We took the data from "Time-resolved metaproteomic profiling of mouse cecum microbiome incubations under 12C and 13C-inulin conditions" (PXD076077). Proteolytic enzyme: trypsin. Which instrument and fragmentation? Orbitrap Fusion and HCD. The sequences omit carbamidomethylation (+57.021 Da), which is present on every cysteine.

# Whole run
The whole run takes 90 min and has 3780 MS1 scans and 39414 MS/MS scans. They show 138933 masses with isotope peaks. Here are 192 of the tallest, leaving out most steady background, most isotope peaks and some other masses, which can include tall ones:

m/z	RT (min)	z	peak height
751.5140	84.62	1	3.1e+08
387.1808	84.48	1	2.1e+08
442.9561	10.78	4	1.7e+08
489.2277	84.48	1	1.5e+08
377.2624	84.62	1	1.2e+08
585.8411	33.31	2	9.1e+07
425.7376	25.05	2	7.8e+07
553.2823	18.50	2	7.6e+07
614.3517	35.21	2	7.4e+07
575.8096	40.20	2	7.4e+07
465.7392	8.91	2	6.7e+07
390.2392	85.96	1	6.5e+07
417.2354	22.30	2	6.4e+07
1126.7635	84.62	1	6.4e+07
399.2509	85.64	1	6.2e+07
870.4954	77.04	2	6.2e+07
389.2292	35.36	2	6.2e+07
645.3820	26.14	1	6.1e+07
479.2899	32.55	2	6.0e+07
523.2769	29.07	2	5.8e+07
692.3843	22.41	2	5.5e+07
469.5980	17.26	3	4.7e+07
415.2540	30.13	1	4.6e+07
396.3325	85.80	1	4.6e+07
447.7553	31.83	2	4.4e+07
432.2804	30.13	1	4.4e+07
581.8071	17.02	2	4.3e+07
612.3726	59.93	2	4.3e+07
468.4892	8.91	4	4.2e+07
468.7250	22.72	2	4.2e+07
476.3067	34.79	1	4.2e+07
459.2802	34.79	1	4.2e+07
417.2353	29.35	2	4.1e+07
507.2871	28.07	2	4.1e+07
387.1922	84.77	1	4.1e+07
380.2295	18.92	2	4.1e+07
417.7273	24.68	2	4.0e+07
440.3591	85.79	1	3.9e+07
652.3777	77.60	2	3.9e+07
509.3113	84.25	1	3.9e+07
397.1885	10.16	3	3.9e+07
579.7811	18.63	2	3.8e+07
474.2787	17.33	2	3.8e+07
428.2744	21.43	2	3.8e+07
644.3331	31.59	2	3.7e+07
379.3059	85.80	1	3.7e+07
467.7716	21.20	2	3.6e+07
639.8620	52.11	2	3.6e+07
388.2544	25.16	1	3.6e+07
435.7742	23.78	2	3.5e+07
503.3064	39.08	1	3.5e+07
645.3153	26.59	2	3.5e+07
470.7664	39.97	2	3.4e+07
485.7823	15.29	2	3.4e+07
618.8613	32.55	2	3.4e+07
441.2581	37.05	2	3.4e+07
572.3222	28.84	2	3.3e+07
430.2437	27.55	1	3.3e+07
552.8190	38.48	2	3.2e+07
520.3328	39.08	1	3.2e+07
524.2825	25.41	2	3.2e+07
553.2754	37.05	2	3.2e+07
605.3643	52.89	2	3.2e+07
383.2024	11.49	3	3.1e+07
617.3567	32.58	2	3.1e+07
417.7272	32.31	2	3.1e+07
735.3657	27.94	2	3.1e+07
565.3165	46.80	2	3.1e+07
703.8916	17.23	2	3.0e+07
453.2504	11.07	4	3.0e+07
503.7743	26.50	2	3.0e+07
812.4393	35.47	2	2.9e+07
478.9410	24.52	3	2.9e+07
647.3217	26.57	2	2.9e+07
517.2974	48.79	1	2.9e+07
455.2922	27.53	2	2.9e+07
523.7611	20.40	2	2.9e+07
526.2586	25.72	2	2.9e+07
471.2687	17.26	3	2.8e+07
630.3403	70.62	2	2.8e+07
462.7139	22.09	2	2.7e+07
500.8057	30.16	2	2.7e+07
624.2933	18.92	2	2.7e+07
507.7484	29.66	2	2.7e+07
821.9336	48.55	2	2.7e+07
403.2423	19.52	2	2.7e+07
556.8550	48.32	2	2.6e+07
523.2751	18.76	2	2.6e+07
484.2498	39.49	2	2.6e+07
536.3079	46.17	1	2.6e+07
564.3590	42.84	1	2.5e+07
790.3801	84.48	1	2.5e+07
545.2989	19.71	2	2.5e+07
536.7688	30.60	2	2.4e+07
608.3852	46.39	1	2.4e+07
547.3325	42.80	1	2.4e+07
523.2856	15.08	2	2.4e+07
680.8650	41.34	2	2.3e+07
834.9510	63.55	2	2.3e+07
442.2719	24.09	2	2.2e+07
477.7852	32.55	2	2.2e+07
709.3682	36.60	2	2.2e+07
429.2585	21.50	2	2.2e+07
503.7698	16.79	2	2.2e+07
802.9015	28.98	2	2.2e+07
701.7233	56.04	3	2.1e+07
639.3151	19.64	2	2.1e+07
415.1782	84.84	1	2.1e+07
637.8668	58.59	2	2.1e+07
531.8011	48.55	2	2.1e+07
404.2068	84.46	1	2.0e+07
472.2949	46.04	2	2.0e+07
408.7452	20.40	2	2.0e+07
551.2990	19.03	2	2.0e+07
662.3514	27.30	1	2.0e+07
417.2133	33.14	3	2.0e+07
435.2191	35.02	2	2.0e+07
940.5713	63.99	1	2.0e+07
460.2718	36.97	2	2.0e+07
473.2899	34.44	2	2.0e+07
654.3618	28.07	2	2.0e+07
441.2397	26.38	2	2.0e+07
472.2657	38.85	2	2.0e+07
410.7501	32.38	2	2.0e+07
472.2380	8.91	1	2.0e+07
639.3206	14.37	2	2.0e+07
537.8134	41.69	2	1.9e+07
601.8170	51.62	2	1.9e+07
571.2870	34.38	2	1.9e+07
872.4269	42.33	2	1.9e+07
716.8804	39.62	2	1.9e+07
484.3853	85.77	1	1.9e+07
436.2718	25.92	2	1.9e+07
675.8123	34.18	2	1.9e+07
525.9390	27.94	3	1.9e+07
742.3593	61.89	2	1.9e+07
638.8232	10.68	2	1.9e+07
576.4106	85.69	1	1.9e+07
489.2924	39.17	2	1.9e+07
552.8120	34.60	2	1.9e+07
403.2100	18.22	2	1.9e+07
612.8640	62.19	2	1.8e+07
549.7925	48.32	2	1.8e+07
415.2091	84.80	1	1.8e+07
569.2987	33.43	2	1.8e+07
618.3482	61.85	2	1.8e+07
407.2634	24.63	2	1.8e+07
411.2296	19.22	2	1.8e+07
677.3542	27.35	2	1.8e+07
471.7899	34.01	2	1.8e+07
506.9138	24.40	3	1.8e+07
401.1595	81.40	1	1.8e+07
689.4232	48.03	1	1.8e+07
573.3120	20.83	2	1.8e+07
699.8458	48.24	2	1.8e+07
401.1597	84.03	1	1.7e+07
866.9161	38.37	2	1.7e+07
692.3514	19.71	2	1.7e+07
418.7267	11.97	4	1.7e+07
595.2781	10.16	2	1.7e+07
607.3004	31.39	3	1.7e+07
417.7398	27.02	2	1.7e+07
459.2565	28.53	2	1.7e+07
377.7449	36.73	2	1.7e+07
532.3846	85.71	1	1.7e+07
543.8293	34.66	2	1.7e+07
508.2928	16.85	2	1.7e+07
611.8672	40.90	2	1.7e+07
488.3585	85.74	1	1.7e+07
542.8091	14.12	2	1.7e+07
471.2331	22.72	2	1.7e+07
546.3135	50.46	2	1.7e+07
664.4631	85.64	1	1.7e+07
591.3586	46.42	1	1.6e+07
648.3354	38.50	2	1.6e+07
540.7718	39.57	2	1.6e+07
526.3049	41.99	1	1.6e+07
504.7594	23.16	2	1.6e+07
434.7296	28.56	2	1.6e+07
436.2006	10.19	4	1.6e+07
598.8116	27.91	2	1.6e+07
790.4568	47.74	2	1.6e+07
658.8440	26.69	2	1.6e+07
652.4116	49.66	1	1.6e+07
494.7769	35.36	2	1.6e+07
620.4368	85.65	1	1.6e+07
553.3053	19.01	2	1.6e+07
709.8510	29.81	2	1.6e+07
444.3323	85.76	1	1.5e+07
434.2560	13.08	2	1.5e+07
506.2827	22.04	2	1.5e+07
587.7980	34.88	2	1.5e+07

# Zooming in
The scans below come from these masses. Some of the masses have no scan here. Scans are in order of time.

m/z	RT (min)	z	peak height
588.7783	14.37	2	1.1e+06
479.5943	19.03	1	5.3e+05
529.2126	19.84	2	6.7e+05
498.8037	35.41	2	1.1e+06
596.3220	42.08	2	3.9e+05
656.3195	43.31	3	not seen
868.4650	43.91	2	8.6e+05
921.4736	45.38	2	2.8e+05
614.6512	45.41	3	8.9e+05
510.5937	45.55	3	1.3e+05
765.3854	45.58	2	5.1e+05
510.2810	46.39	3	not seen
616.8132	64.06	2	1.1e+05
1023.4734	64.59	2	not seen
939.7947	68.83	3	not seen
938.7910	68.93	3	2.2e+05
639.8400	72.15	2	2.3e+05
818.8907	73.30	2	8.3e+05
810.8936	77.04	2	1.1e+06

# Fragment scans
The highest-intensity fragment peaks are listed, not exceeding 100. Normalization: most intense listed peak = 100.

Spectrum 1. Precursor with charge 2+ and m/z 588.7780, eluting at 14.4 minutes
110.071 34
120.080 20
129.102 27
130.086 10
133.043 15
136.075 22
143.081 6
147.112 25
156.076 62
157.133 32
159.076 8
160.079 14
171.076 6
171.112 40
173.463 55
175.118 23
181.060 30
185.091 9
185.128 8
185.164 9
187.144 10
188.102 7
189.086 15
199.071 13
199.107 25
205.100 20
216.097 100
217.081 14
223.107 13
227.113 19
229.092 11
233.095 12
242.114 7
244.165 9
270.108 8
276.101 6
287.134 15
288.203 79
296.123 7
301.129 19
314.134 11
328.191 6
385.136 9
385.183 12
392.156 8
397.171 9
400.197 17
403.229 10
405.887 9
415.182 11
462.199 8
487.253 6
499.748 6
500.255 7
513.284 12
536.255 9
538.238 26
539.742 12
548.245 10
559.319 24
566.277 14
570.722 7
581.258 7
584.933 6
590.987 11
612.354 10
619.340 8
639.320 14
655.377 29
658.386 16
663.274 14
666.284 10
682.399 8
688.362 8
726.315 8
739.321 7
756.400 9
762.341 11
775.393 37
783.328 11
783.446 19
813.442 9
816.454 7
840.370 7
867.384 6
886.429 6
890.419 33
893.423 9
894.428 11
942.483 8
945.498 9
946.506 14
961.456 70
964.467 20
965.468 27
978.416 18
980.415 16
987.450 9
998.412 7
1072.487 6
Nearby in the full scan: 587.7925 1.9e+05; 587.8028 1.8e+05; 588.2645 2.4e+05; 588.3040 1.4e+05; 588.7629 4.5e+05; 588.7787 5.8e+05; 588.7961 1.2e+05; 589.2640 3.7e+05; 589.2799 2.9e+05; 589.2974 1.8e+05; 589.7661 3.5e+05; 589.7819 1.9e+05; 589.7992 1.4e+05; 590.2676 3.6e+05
Sequence: SQADSEGVDIR
Est. probability: 99%
Labelled peaks:
175.118  y1+
288.203  y2+
403.229  y3+
559.319  y5+
688.362  y6+
775.393  y7+
890.419  y8+
961.456  y9+
216.097  b2+
287.134  b3+
1072.487  y10-NH3+
536.255  y10-H2O++
199.071  b2-NH3+
270.108  b3-NH3+
385.136  b4-NH3+
188.102  a2+

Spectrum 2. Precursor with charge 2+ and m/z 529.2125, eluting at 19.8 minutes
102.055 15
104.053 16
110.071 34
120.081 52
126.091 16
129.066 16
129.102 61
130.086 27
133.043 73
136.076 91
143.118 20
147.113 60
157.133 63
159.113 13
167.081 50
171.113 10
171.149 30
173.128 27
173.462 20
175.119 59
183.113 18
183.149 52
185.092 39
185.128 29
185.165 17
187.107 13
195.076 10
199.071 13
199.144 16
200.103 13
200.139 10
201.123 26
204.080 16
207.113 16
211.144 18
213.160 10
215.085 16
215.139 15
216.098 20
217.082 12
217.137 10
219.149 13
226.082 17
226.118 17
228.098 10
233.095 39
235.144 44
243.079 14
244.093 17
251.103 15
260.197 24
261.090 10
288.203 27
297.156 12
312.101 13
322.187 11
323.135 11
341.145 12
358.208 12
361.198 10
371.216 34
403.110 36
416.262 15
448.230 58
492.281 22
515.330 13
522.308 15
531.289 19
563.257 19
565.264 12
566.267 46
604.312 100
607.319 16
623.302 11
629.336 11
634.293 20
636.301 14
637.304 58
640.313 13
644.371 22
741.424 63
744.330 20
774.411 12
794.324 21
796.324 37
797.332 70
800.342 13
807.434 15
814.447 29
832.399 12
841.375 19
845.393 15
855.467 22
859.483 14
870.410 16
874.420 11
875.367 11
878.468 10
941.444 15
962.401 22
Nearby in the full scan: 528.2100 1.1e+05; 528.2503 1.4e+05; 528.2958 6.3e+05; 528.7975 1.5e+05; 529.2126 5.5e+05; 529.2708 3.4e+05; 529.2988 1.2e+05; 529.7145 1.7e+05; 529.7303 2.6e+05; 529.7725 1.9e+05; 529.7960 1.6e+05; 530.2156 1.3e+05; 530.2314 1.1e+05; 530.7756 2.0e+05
Sequence: EMCADSWR selected as M+3
Est. probability: 90%
Labelled peaks:
175.119  y1+
361.198  y2+
448.230  y3+
563.257  y4+
634.293  y5+
794.324  y6+
261.090  b2+
243.079  b2-H2O+
403.110  b3-H2O+
102.055  a1+
233.095  a2+
104.053  imm(M)
133.043  imm(C(cam))

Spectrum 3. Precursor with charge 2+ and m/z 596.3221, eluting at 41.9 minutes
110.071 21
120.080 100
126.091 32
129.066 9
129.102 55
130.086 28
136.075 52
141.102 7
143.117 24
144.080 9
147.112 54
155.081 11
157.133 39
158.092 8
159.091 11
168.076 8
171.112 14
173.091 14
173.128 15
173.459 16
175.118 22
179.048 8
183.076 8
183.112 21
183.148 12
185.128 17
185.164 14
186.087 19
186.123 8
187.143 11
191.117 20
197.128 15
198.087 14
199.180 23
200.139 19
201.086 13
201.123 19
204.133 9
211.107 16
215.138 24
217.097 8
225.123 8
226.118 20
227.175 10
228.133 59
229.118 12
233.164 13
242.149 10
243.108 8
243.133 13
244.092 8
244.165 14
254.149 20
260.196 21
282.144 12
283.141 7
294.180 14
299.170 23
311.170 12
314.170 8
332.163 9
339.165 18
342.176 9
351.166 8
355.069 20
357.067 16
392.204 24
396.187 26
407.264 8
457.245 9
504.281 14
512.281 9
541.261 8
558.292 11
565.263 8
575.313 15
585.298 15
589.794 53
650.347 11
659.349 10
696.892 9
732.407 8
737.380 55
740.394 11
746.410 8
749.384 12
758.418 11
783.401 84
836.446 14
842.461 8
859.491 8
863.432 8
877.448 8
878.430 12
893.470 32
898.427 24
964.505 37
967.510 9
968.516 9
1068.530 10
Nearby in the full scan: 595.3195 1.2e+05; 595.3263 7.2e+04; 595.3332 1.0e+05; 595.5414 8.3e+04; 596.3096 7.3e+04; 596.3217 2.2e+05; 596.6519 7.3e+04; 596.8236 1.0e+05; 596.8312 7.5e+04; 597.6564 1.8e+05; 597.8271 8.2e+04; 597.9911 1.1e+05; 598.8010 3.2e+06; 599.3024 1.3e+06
Sequence: LNAGVSGADFLK
Est. probability: 99%
Labelled peaks:
147.112  y1+
260.196  y2+
407.264  y3+
650.347  y6+
737.380  y7+
836.446  y8+
893.470  y9+
964.505  y10+
228.133  b2+
299.170  b3+
129.102  y1-H2O+
130.086  y1-NH3+
504.281  y4-H2O+
575.313  y5-H2O+
211.107  b2-NH3+
282.144  b3-NH3+
339.165  b4-NH3+
200.139  a2+
243.108  internal NAG
244.092  internal GAD
342.176  internal NAGV
120.080  imm(F)

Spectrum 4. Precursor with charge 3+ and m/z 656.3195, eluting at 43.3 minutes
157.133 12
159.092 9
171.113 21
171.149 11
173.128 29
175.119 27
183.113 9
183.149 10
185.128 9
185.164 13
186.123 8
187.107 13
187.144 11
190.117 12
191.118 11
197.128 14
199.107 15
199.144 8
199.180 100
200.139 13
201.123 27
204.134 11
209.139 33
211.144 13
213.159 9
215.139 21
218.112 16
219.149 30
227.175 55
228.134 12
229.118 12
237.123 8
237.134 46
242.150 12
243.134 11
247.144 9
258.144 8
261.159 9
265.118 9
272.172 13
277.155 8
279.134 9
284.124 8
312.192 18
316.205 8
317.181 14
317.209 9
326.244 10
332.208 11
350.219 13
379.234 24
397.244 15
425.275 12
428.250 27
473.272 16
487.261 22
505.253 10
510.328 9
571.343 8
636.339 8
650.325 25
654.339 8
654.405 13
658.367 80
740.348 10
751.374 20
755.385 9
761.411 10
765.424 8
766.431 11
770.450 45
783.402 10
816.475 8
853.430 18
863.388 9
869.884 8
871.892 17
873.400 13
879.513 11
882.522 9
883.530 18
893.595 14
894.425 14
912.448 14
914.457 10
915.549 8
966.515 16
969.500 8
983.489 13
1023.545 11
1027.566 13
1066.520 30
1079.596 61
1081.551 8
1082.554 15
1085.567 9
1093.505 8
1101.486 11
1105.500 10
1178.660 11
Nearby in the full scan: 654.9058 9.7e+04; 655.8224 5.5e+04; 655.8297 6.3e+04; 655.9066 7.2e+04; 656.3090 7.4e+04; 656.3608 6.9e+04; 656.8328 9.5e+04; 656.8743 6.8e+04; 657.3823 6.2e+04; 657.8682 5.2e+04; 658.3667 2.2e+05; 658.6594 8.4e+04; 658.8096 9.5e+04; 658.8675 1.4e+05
Sequence: LIFGTHDDSDLTYNTPR selected as M+2
Est. probability: 99%
Labelled peaks:
175.119  y1+
272.172  y2+
487.261  y4+
650.325  y5+
751.374  y6+
1066.520  y9+
869.884  y15++
227.175  b2+
1101.486  b10+
199.180  a2+

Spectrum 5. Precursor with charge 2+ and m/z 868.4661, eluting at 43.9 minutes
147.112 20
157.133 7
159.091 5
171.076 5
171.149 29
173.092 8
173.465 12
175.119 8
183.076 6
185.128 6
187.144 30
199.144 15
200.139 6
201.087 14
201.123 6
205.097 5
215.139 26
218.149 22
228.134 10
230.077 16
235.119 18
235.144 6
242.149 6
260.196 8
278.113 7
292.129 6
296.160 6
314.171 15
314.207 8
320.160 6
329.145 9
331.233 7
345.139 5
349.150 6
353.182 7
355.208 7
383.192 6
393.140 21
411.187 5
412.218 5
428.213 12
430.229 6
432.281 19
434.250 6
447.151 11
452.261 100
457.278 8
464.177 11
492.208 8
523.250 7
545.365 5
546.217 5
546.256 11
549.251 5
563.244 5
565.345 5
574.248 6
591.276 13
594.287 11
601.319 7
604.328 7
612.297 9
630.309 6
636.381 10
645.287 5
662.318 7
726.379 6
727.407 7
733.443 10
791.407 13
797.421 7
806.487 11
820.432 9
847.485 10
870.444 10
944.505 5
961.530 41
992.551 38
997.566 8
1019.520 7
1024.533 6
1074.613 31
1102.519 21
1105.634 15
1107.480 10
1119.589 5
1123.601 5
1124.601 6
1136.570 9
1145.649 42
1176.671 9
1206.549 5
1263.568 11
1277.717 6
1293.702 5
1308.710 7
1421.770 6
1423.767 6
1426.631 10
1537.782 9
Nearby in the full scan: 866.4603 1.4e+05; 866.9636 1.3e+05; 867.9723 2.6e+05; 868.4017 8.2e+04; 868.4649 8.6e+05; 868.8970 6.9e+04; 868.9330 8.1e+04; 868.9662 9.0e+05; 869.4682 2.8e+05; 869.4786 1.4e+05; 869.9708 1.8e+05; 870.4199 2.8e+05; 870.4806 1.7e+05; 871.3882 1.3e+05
Sequence: VVDNYAINNSTLTIAK
Est. probability: 99%
Labelled peaks:
147.112  y1+
218.149  y2+
331.233  y3+
432.281  y4+
545.365  y5+
733.443  y7+
847.485  y8+
961.530  y9+
1074.613  y10+
1145.649  y11+
1308.710  y12+
1537.782  y14+
199.144  b2+
314.171  b3+
428.213  b4+
591.276  b5+
662.318  b6+
200.139  y2-H2O+
201.123  y2-NH3+
314.207  y3-NH3+
944.505  y9-NH3+
296.160  b3-H2O+
411.187  b4-NH3+
574.248  b5-NH3+
645.287  b6-NH3+
171.149  a2+
329.145  internal VDN
349.150  internal NYA
393.140  internal DNY
464.177  internal DNYA
492.208  internal VDNY

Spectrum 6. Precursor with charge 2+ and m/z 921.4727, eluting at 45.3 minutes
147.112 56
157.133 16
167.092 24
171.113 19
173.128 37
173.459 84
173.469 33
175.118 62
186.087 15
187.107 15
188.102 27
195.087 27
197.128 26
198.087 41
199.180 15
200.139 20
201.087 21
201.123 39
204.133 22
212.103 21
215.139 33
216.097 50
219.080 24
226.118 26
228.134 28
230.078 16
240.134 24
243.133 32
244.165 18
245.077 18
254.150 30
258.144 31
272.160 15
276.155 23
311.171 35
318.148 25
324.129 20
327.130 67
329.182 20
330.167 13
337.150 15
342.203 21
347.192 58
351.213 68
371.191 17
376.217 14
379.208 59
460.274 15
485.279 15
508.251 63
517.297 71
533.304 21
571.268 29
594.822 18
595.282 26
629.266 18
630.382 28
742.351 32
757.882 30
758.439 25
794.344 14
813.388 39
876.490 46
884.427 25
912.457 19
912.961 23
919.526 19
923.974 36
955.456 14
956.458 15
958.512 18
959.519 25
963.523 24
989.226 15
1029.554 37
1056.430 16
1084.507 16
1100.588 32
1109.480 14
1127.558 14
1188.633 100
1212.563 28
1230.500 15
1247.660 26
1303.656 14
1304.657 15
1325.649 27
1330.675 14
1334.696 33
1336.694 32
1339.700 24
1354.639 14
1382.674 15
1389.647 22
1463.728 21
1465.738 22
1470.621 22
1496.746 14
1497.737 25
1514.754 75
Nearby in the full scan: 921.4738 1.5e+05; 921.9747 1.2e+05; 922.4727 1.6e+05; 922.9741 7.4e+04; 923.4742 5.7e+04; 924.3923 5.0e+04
Sequence: LAGHESFAAAEGAIGIAEK
Est. probability: 99%
Labelled peaks:
147.112  y1+
276.155  y2+
347.192  y3+
460.274  y4+
517.297  y5+
630.382  y6+
758.439  y8+
958.512  y10+
1029.554  y11+
1100.588  y12+
1247.660  y13+
1334.696  y14+
1463.728  y15+
379.208  b4+
508.251  b5+
595.282  b6+
742.351  b7+
813.388  b8+
884.427  b9+
955.456  b10+
1084.507  b11+
571.268  b12++
1212.563  b13+
1325.649  b14+
1382.674  b15+
258.144  y2-H2O+
329.182  y3-H2O+
330.167  y3-NH3+
157.133  a2+
351.213  a4+
912.457  precursor-H2O++
912.961  precursor-NH3++
324.129  internal GHE
371.191  internal EGAI
956.458  b10+ 13C

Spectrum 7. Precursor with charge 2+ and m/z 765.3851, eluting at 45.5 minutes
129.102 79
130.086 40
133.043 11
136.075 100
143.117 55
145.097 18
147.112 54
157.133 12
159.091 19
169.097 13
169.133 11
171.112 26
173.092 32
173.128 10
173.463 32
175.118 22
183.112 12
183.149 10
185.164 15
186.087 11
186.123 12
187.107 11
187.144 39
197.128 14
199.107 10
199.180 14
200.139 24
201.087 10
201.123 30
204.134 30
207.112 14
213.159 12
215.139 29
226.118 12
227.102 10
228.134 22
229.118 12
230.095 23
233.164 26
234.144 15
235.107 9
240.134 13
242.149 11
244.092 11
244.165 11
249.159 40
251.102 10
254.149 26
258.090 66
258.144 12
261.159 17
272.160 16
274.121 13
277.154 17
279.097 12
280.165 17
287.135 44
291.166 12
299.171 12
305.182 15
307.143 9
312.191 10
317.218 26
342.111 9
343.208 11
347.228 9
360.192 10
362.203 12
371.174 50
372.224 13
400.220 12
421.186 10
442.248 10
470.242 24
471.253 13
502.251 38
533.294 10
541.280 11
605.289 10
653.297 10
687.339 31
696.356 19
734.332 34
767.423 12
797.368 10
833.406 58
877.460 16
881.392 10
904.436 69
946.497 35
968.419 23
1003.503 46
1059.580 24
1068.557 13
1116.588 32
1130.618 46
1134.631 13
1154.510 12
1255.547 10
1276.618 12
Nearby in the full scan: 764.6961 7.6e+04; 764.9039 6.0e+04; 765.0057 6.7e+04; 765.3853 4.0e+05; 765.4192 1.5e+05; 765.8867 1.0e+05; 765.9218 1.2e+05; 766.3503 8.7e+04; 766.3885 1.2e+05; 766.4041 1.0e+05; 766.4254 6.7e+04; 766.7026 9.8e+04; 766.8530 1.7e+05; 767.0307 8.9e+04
Sequence: GVPCIVAVEQDASGK
Est. probability: 99%
Labelled peaks:
147.112  y1+
204.134  y2+
291.166  y3+
362.203  y4+
605.289  y6+
734.332  y7+
833.406  y8+
904.436  y9+
1003.503  y10+
502.251  y10++
1116.588  y11+
1276.618  y12+
687.339  y13++
254.149  b3+
130.086  y1-NH3+
186.123  y2-H2O+
187.107  y2-NH3+
129.102  a2+
371.174  internal PCI
470.242  internal VPCI
541.280  internal PCIVA
133.043  imm(C(cam))
Probably co-isolated: TANIALLHYTDGIK, 2+, precursor 765.42. Ions: b2+ 173.092, b3+ 287.135, y3+ 317.218, b4+ 400.220, b5+ 471.253, y5+ 533.294, y6+ 696.356, y8+ 946.497, y9+ 1059.580, y10+ 1130.618

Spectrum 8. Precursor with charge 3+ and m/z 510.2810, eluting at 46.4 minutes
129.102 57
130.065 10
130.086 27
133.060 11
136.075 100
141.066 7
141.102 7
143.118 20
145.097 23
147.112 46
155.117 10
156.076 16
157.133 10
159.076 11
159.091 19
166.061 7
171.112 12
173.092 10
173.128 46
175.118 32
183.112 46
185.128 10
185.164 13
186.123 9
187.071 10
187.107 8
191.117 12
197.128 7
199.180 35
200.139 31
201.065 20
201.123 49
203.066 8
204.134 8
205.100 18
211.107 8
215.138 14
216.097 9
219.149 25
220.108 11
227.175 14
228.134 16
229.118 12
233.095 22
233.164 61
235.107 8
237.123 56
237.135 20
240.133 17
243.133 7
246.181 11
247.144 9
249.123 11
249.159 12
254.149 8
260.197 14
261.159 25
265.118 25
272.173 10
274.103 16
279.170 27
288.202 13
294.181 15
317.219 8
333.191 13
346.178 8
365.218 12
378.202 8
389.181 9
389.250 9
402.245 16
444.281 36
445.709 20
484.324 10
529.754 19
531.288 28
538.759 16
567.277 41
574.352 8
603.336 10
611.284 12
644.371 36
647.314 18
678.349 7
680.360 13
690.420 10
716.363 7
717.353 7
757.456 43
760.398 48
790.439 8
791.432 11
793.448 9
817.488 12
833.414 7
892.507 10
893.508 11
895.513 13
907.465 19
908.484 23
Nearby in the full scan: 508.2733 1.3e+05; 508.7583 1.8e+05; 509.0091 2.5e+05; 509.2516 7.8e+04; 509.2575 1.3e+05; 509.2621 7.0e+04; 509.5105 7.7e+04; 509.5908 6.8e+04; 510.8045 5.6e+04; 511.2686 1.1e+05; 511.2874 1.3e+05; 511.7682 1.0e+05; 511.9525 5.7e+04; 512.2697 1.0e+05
Sequence: SINIETNILEQVR
Est. probability: 45%
Could also be: MKEAFKIVQFER selected as M+3 (prob. 15%); anything else (prob. 40%)
Labelled peaks, assuming the first:
175.118  y1+
402.245  y3+
531.288  y4+
644.371  y5+
757.456  y6+
201.123  b2+
183.112  b2-H2O+
173.128  a2+

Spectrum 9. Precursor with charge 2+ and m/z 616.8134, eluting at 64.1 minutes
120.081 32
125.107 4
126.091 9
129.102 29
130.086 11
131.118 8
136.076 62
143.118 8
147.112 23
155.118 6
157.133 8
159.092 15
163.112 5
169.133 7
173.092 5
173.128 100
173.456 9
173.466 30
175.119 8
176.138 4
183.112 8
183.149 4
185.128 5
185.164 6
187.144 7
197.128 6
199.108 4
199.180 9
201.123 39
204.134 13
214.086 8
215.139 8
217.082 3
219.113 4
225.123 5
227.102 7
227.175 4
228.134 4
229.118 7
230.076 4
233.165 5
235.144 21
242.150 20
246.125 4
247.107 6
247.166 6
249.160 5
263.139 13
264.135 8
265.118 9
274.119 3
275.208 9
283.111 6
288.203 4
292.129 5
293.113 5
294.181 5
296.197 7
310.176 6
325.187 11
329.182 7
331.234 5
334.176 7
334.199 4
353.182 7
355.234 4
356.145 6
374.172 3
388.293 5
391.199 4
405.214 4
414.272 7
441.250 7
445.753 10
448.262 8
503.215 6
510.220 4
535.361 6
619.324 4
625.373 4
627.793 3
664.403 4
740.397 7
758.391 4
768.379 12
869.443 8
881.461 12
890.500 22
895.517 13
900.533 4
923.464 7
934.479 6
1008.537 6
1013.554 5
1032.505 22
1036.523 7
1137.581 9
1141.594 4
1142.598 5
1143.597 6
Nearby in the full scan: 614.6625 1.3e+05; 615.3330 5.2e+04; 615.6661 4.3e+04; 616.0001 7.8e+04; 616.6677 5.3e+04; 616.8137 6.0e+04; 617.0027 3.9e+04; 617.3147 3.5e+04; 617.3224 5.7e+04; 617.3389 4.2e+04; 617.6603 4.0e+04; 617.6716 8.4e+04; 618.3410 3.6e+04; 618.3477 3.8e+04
Sequence: SIYEDALFFK
Est. probability: 99%
Labelled peaks:
147.112  y1+
294.181  y2+
441.250  y3+
625.373  y5+
740.397  y6+
869.443  y7+
1032.505  y8+
201.123  b2+
129.102  y1-H2O+
130.086  y1-NH3+
183.112  b2-H2O+
173.128  a2+
120.081  imm(F)
136.076  imm(Y)

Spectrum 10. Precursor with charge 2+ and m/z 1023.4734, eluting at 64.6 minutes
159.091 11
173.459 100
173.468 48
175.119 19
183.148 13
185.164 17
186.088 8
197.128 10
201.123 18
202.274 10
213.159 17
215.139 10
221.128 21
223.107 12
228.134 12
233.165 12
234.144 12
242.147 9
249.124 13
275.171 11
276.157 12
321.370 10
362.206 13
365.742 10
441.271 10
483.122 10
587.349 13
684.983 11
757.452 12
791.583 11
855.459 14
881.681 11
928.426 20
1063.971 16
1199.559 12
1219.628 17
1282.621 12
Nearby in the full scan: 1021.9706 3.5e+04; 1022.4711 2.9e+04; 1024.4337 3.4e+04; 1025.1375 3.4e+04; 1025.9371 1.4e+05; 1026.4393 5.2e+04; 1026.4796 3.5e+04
Sequence: unidentified

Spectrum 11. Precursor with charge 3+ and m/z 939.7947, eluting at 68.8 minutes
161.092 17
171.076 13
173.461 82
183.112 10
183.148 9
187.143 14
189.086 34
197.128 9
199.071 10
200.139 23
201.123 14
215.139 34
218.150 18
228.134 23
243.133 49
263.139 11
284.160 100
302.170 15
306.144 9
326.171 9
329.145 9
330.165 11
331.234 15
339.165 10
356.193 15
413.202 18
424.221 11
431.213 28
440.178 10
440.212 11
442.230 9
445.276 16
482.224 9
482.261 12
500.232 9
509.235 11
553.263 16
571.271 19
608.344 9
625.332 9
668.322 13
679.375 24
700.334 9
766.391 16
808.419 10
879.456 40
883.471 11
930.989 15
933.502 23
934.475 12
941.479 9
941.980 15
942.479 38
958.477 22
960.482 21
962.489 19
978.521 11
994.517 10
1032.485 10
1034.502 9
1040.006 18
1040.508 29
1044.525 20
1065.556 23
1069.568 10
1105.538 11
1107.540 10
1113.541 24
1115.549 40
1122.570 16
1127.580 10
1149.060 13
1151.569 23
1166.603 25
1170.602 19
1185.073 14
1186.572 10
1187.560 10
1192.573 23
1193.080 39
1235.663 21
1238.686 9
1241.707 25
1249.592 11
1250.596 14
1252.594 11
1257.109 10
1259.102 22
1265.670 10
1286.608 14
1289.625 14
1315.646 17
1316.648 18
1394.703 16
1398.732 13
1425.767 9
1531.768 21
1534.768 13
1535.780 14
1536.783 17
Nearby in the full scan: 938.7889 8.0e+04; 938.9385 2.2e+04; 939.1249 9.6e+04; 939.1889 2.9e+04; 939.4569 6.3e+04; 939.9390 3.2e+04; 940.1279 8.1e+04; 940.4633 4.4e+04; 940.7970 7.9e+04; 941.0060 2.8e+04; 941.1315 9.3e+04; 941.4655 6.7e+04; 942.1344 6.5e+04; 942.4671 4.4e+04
Sequence: STIESAFYGNNVHEVTSVAEAYNLAK selected as M+3
Est. probability: 99%
Labelled peaks:
218.150  y2+
331.234  y3+
445.276  y4+
608.344  y5+
679.375  y6+
808.419  y7+
879.456  y8+
978.521  y9+
1065.556  y10+
1166.603  y11+
1265.670  y12+
1394.703  y13+
1531.768  y14+
766.391  y14++
958.477  y18++
1040.006  y19++
1113.541  y20++
1149.060  y21++
1192.573  y22++
1257.109  y23++
189.086  b2+
302.170  b3+
431.213  b4+
200.139  y2-H2O+
201.123  y2-NH3+
171.076  b2-H2O+
284.160  b3-H2O+
413.202  b4-H2O+
500.232  b5-H2O+
571.271  b6-H2O+
161.092  a2+
306.144  internal SAF
330.165  internal IES
1040.508  y19++ 13C
1193.080  y22++ 13C

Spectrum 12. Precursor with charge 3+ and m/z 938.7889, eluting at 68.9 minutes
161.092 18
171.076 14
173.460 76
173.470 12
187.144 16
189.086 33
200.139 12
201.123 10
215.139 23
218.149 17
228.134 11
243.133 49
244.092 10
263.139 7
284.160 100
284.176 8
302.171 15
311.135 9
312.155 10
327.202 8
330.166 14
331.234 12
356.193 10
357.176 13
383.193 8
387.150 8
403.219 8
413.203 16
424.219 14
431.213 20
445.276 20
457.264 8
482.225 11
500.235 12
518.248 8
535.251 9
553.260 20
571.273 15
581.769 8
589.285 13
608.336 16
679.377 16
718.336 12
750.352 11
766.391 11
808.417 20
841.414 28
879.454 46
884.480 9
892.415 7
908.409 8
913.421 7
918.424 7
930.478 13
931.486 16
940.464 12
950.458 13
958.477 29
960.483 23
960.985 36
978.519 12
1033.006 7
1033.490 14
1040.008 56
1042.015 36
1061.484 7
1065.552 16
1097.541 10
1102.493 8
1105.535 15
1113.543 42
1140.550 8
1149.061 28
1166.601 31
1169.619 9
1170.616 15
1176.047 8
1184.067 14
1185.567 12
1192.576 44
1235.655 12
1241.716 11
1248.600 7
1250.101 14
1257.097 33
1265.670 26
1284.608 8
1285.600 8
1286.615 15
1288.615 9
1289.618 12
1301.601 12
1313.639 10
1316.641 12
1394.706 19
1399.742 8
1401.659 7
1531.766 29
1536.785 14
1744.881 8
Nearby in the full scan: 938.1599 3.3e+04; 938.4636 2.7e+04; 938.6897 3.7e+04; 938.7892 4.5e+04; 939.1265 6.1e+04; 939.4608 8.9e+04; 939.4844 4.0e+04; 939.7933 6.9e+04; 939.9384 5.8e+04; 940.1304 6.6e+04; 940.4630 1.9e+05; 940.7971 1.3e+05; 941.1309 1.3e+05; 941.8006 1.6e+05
Sequence: STIESAFYGNNVHEVTSVAEAYNLAK
Est. probability: 99%
Labelled peaks:
218.149  y2+
331.234  y3+
445.276  y4+
608.336  y5+
679.377  y6+
808.417  y7+
879.454  y8+
978.519  y9+
1065.552  y10+
1166.601  y11+
1265.670  y12+
1394.706  y13+
1531.766  y14+
766.391  y14++
1744.881  y16+
958.477  y18++
1040.008  y19++
1113.543  y20++
1149.061  y21++
1192.576  y22++
1257.097  y23++
1313.639  y24++
189.086  b2+
302.171  b3+
431.213  b4+
518.248  b5+
589.285  b6+
200.139  y2-H2O+
201.123  y2-NH3+
1140.550  y21-NH3++
1184.067  y22-NH3++
171.076  b2-H2O+
284.160  b3-H2O+
413.203  b4-H2O+
500.235  b5-H2O+
571.273  b6-H2O+
718.336  b7-H2O+
161.092  a2+
403.219  a4+
187.144  internal TI-CO
215.139  internal TI
228.134  internal NL
243.133  internal IE
312.155  internal IES-H2O
330.166  internal IES

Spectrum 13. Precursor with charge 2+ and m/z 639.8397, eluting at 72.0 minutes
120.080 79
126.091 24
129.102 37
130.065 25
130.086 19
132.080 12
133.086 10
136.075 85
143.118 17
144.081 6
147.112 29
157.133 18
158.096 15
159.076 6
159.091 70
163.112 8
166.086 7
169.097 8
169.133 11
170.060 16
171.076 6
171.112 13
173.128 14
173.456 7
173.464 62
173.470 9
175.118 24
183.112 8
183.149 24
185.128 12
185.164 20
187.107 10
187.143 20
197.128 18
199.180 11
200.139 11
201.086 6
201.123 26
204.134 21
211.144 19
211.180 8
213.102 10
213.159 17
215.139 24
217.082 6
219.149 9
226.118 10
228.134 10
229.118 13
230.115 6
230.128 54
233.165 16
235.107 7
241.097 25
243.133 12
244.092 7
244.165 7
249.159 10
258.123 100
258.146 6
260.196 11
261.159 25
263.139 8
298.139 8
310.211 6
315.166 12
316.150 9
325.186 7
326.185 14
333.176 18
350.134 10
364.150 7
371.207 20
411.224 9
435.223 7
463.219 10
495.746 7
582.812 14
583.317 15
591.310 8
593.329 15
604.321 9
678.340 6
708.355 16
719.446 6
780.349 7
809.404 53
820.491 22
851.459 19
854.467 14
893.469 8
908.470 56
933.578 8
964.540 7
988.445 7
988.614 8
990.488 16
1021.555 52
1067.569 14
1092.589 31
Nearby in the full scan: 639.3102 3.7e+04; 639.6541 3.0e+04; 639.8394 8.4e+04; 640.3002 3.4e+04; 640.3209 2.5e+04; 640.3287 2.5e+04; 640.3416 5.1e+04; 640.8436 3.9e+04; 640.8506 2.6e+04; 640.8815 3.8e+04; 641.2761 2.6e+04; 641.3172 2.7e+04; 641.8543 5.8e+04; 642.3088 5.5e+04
Sequence: WALVSEFIEGK
Est. probability: 50%
Could also be: WAIVTDFIEGK (prob. 40%)
Labelled peaks, assuming the first:
147.112  y1+
204.134  y2+
333.176  y3+
593.329  y5+
809.404  y7+
908.470  y8+
1021.555  y9+
1092.589  y10+
258.123  b2+
371.207  b3+
129.102  y1-H2O+
130.086  y1-NH3+
187.107  y2-NH3+
315.166  y3-H2O+
316.150  y3-NH3+
230.128  a2+
364.150  internal SEF
463.219  internal VSEF
120.080  imm(F)
159.091  imm(W)

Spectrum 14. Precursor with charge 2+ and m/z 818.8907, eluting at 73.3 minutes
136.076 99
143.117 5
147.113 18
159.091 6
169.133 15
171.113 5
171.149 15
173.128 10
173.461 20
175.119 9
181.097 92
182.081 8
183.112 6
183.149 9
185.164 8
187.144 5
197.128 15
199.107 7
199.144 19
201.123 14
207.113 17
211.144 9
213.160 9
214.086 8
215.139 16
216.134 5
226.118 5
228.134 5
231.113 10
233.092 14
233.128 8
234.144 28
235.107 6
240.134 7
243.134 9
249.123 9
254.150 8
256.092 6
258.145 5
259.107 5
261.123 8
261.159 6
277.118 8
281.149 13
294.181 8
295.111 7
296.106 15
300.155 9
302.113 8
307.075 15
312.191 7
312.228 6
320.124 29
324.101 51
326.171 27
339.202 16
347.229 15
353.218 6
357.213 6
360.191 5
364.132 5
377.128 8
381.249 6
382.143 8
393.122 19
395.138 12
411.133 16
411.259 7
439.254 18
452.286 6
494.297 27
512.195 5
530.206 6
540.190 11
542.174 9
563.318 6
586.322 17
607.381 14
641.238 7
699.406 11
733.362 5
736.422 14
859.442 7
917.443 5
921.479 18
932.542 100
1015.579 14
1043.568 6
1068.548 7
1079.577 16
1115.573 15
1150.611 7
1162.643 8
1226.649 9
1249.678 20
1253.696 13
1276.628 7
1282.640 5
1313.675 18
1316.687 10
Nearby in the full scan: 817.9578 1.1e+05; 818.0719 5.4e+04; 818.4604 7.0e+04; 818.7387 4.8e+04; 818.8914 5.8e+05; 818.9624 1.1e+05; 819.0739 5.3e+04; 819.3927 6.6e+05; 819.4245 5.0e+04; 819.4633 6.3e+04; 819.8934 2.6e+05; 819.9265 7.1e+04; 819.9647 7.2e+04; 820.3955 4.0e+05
Sequence: YCSFM(ox)PVEIFLSK
Est. probability: 99%
Labelled peaks:
147.113  y1+
234.144  y2+
347.229  y3+
494.297  y4+
607.381  y5+
736.422  y6+
932.542  y8+
1079.577  y9+
1226.649  y10+
1313.675  y11+
324.101  b2+
411.133  b3+
216.134  y2-H2O+
1015.579  y9-CH4SO+
1162.643  y10-CH4SO+
1249.678  y11-CH4SO+
393.122  b3-H2O+
540.190  b4-H2O+
641.238  b5-CH4SO+
296.106  a2+
326.171  internal PVE
364.132  internal SFM(ox)-H2O
377.128  internal CSF-H2O
382.143  internal SFM(ox)
395.138  internal CSF
439.254  internal PVEI
542.174  internal CSFM(ox)
586.322  internal PVEIF
699.406  internal PVEIFL
136.076  imm(Y)

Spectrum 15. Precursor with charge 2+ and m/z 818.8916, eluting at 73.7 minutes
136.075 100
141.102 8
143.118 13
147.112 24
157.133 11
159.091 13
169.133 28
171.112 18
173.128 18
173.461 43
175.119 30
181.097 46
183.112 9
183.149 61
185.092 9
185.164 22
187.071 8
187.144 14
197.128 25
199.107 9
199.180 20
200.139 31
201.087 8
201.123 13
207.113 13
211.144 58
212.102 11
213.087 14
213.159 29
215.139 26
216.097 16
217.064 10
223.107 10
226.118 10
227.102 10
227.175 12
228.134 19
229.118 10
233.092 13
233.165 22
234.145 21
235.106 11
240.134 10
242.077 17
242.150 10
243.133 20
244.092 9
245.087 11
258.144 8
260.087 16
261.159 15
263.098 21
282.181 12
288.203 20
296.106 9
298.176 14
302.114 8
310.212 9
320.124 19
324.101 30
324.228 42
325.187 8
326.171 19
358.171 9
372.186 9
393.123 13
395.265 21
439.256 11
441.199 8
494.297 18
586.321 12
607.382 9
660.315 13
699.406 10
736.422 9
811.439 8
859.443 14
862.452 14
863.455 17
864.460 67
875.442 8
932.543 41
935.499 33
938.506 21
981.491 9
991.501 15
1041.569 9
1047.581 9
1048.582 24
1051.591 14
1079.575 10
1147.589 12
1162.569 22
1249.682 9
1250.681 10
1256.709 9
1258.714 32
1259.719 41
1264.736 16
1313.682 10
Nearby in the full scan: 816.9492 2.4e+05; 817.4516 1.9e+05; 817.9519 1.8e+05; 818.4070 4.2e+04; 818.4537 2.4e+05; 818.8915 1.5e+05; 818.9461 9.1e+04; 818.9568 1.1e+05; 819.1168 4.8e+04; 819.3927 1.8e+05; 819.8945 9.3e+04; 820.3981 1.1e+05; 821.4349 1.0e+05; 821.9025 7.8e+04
The same precursor as scan 14 and at about the same time. Recurring here: that scan's y1+, y2+, y4+, y5+, y6+, y8+, y9+ and y11+.
Sequence: YCSFM(ox)PVEIFLSK
Est. probability: 99%
Labelled peaks:
147.112  y1+
234.145  y2+
494.297  y4+
607.382  y5+
736.422  y6+
932.543  y8+
1079.575  y9+
1313.682  y11+
324.101  b2+
1249.682  y11-CH4SO+
393.123  b3-H2O+
296.106  a2+
136.075  imm(Y)
1250.681  y11-CH4SO+ 13C

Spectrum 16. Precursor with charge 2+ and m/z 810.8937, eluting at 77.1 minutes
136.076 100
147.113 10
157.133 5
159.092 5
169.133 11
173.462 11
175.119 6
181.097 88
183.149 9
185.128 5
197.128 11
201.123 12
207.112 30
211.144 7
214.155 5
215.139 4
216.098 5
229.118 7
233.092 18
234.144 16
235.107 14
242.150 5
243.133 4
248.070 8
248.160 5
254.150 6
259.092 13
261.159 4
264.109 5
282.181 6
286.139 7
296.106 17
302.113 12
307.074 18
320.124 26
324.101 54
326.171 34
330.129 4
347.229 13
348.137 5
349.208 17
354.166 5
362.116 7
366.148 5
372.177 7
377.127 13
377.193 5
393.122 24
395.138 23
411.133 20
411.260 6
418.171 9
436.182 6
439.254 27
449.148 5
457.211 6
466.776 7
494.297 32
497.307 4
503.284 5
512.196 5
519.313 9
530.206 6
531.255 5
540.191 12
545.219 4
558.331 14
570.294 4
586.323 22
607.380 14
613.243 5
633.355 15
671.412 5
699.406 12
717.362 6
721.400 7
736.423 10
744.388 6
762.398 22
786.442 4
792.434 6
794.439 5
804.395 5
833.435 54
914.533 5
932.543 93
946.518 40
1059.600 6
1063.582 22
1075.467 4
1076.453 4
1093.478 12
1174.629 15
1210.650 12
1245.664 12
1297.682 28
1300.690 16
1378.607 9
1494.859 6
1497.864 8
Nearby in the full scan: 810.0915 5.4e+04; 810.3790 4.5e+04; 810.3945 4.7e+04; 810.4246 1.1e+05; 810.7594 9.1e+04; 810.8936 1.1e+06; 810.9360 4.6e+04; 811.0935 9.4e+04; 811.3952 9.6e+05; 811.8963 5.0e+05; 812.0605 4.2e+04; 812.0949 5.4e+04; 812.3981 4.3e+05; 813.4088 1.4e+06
Against scan 14, the neutral mass is about 15.99 Da lighter. The peaks in common include scan 14's b3+, y1+, y2+, y3+, y4+, y5+, y6+ and y8+. Shifted by that mass: that scan's y9+ to 1063.582, y10+ to 1210.650, y11+ to 1297.682.
Sequence: YCSFMPVEIFLSK
Est. probability: 99%
Labelled peaks:
147.113  y1+
234.144  y2+
347.229  y3+
494.297  y4+
607.380  y5+
736.423  y6+
932.543  y8+
466.776  y8++
1063.582  y9+
1210.650  y10+
1297.682  y11+
324.101  b2+
411.133  b3+
914.533  y8-H2O+
393.122  b3-H2O+
540.191  b4-H2O+
296.106  a2+
326.171  internal PVE
348.137  internal SFM-H2O
366.148  internal SFM
377.127  internal CSF-H2O
395.138  internal CSF
439.254  internal PVEI
457.211  internal MPVE
503.284  internal EIFL
586.323  internal PVEIF
699.406  internal PVEIFL
136.076  imm(Y)

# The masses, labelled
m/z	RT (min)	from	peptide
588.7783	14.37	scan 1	SQADSEGVDIR
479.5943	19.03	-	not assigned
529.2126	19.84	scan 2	EMCADSWR selected as M+3
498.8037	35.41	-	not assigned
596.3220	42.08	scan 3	LNAGVSGADFLK
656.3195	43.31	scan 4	LIFGTHDDSDLTYNTPR selected as M+2
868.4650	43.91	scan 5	VVDNYAINNSTLTIAK
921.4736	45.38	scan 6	LAGHESFAAAEGAIGIAEK
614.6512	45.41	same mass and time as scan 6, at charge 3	LAGHESFAAAEGAIGIAEK
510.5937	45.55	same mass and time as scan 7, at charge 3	GVPCIVAVEQDASGK
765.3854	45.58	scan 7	GVPCIVAVEQDASGK
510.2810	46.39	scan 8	SINIETNILEQVR (only a guess)
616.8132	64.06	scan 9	SIYEDALFFK
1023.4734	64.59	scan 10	not assigned
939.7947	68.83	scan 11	STIESAFYGNNVHEVTSVAEAYNLAK selected as M+3
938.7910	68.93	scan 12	STIESAFYGNNVHEVTSVAEAYNLAK
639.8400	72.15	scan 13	WALVSEFIEGK (uncertain)
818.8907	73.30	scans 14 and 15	YCSFM(ox)PVEIFLSK
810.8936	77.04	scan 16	YCSFMPVEIFLSK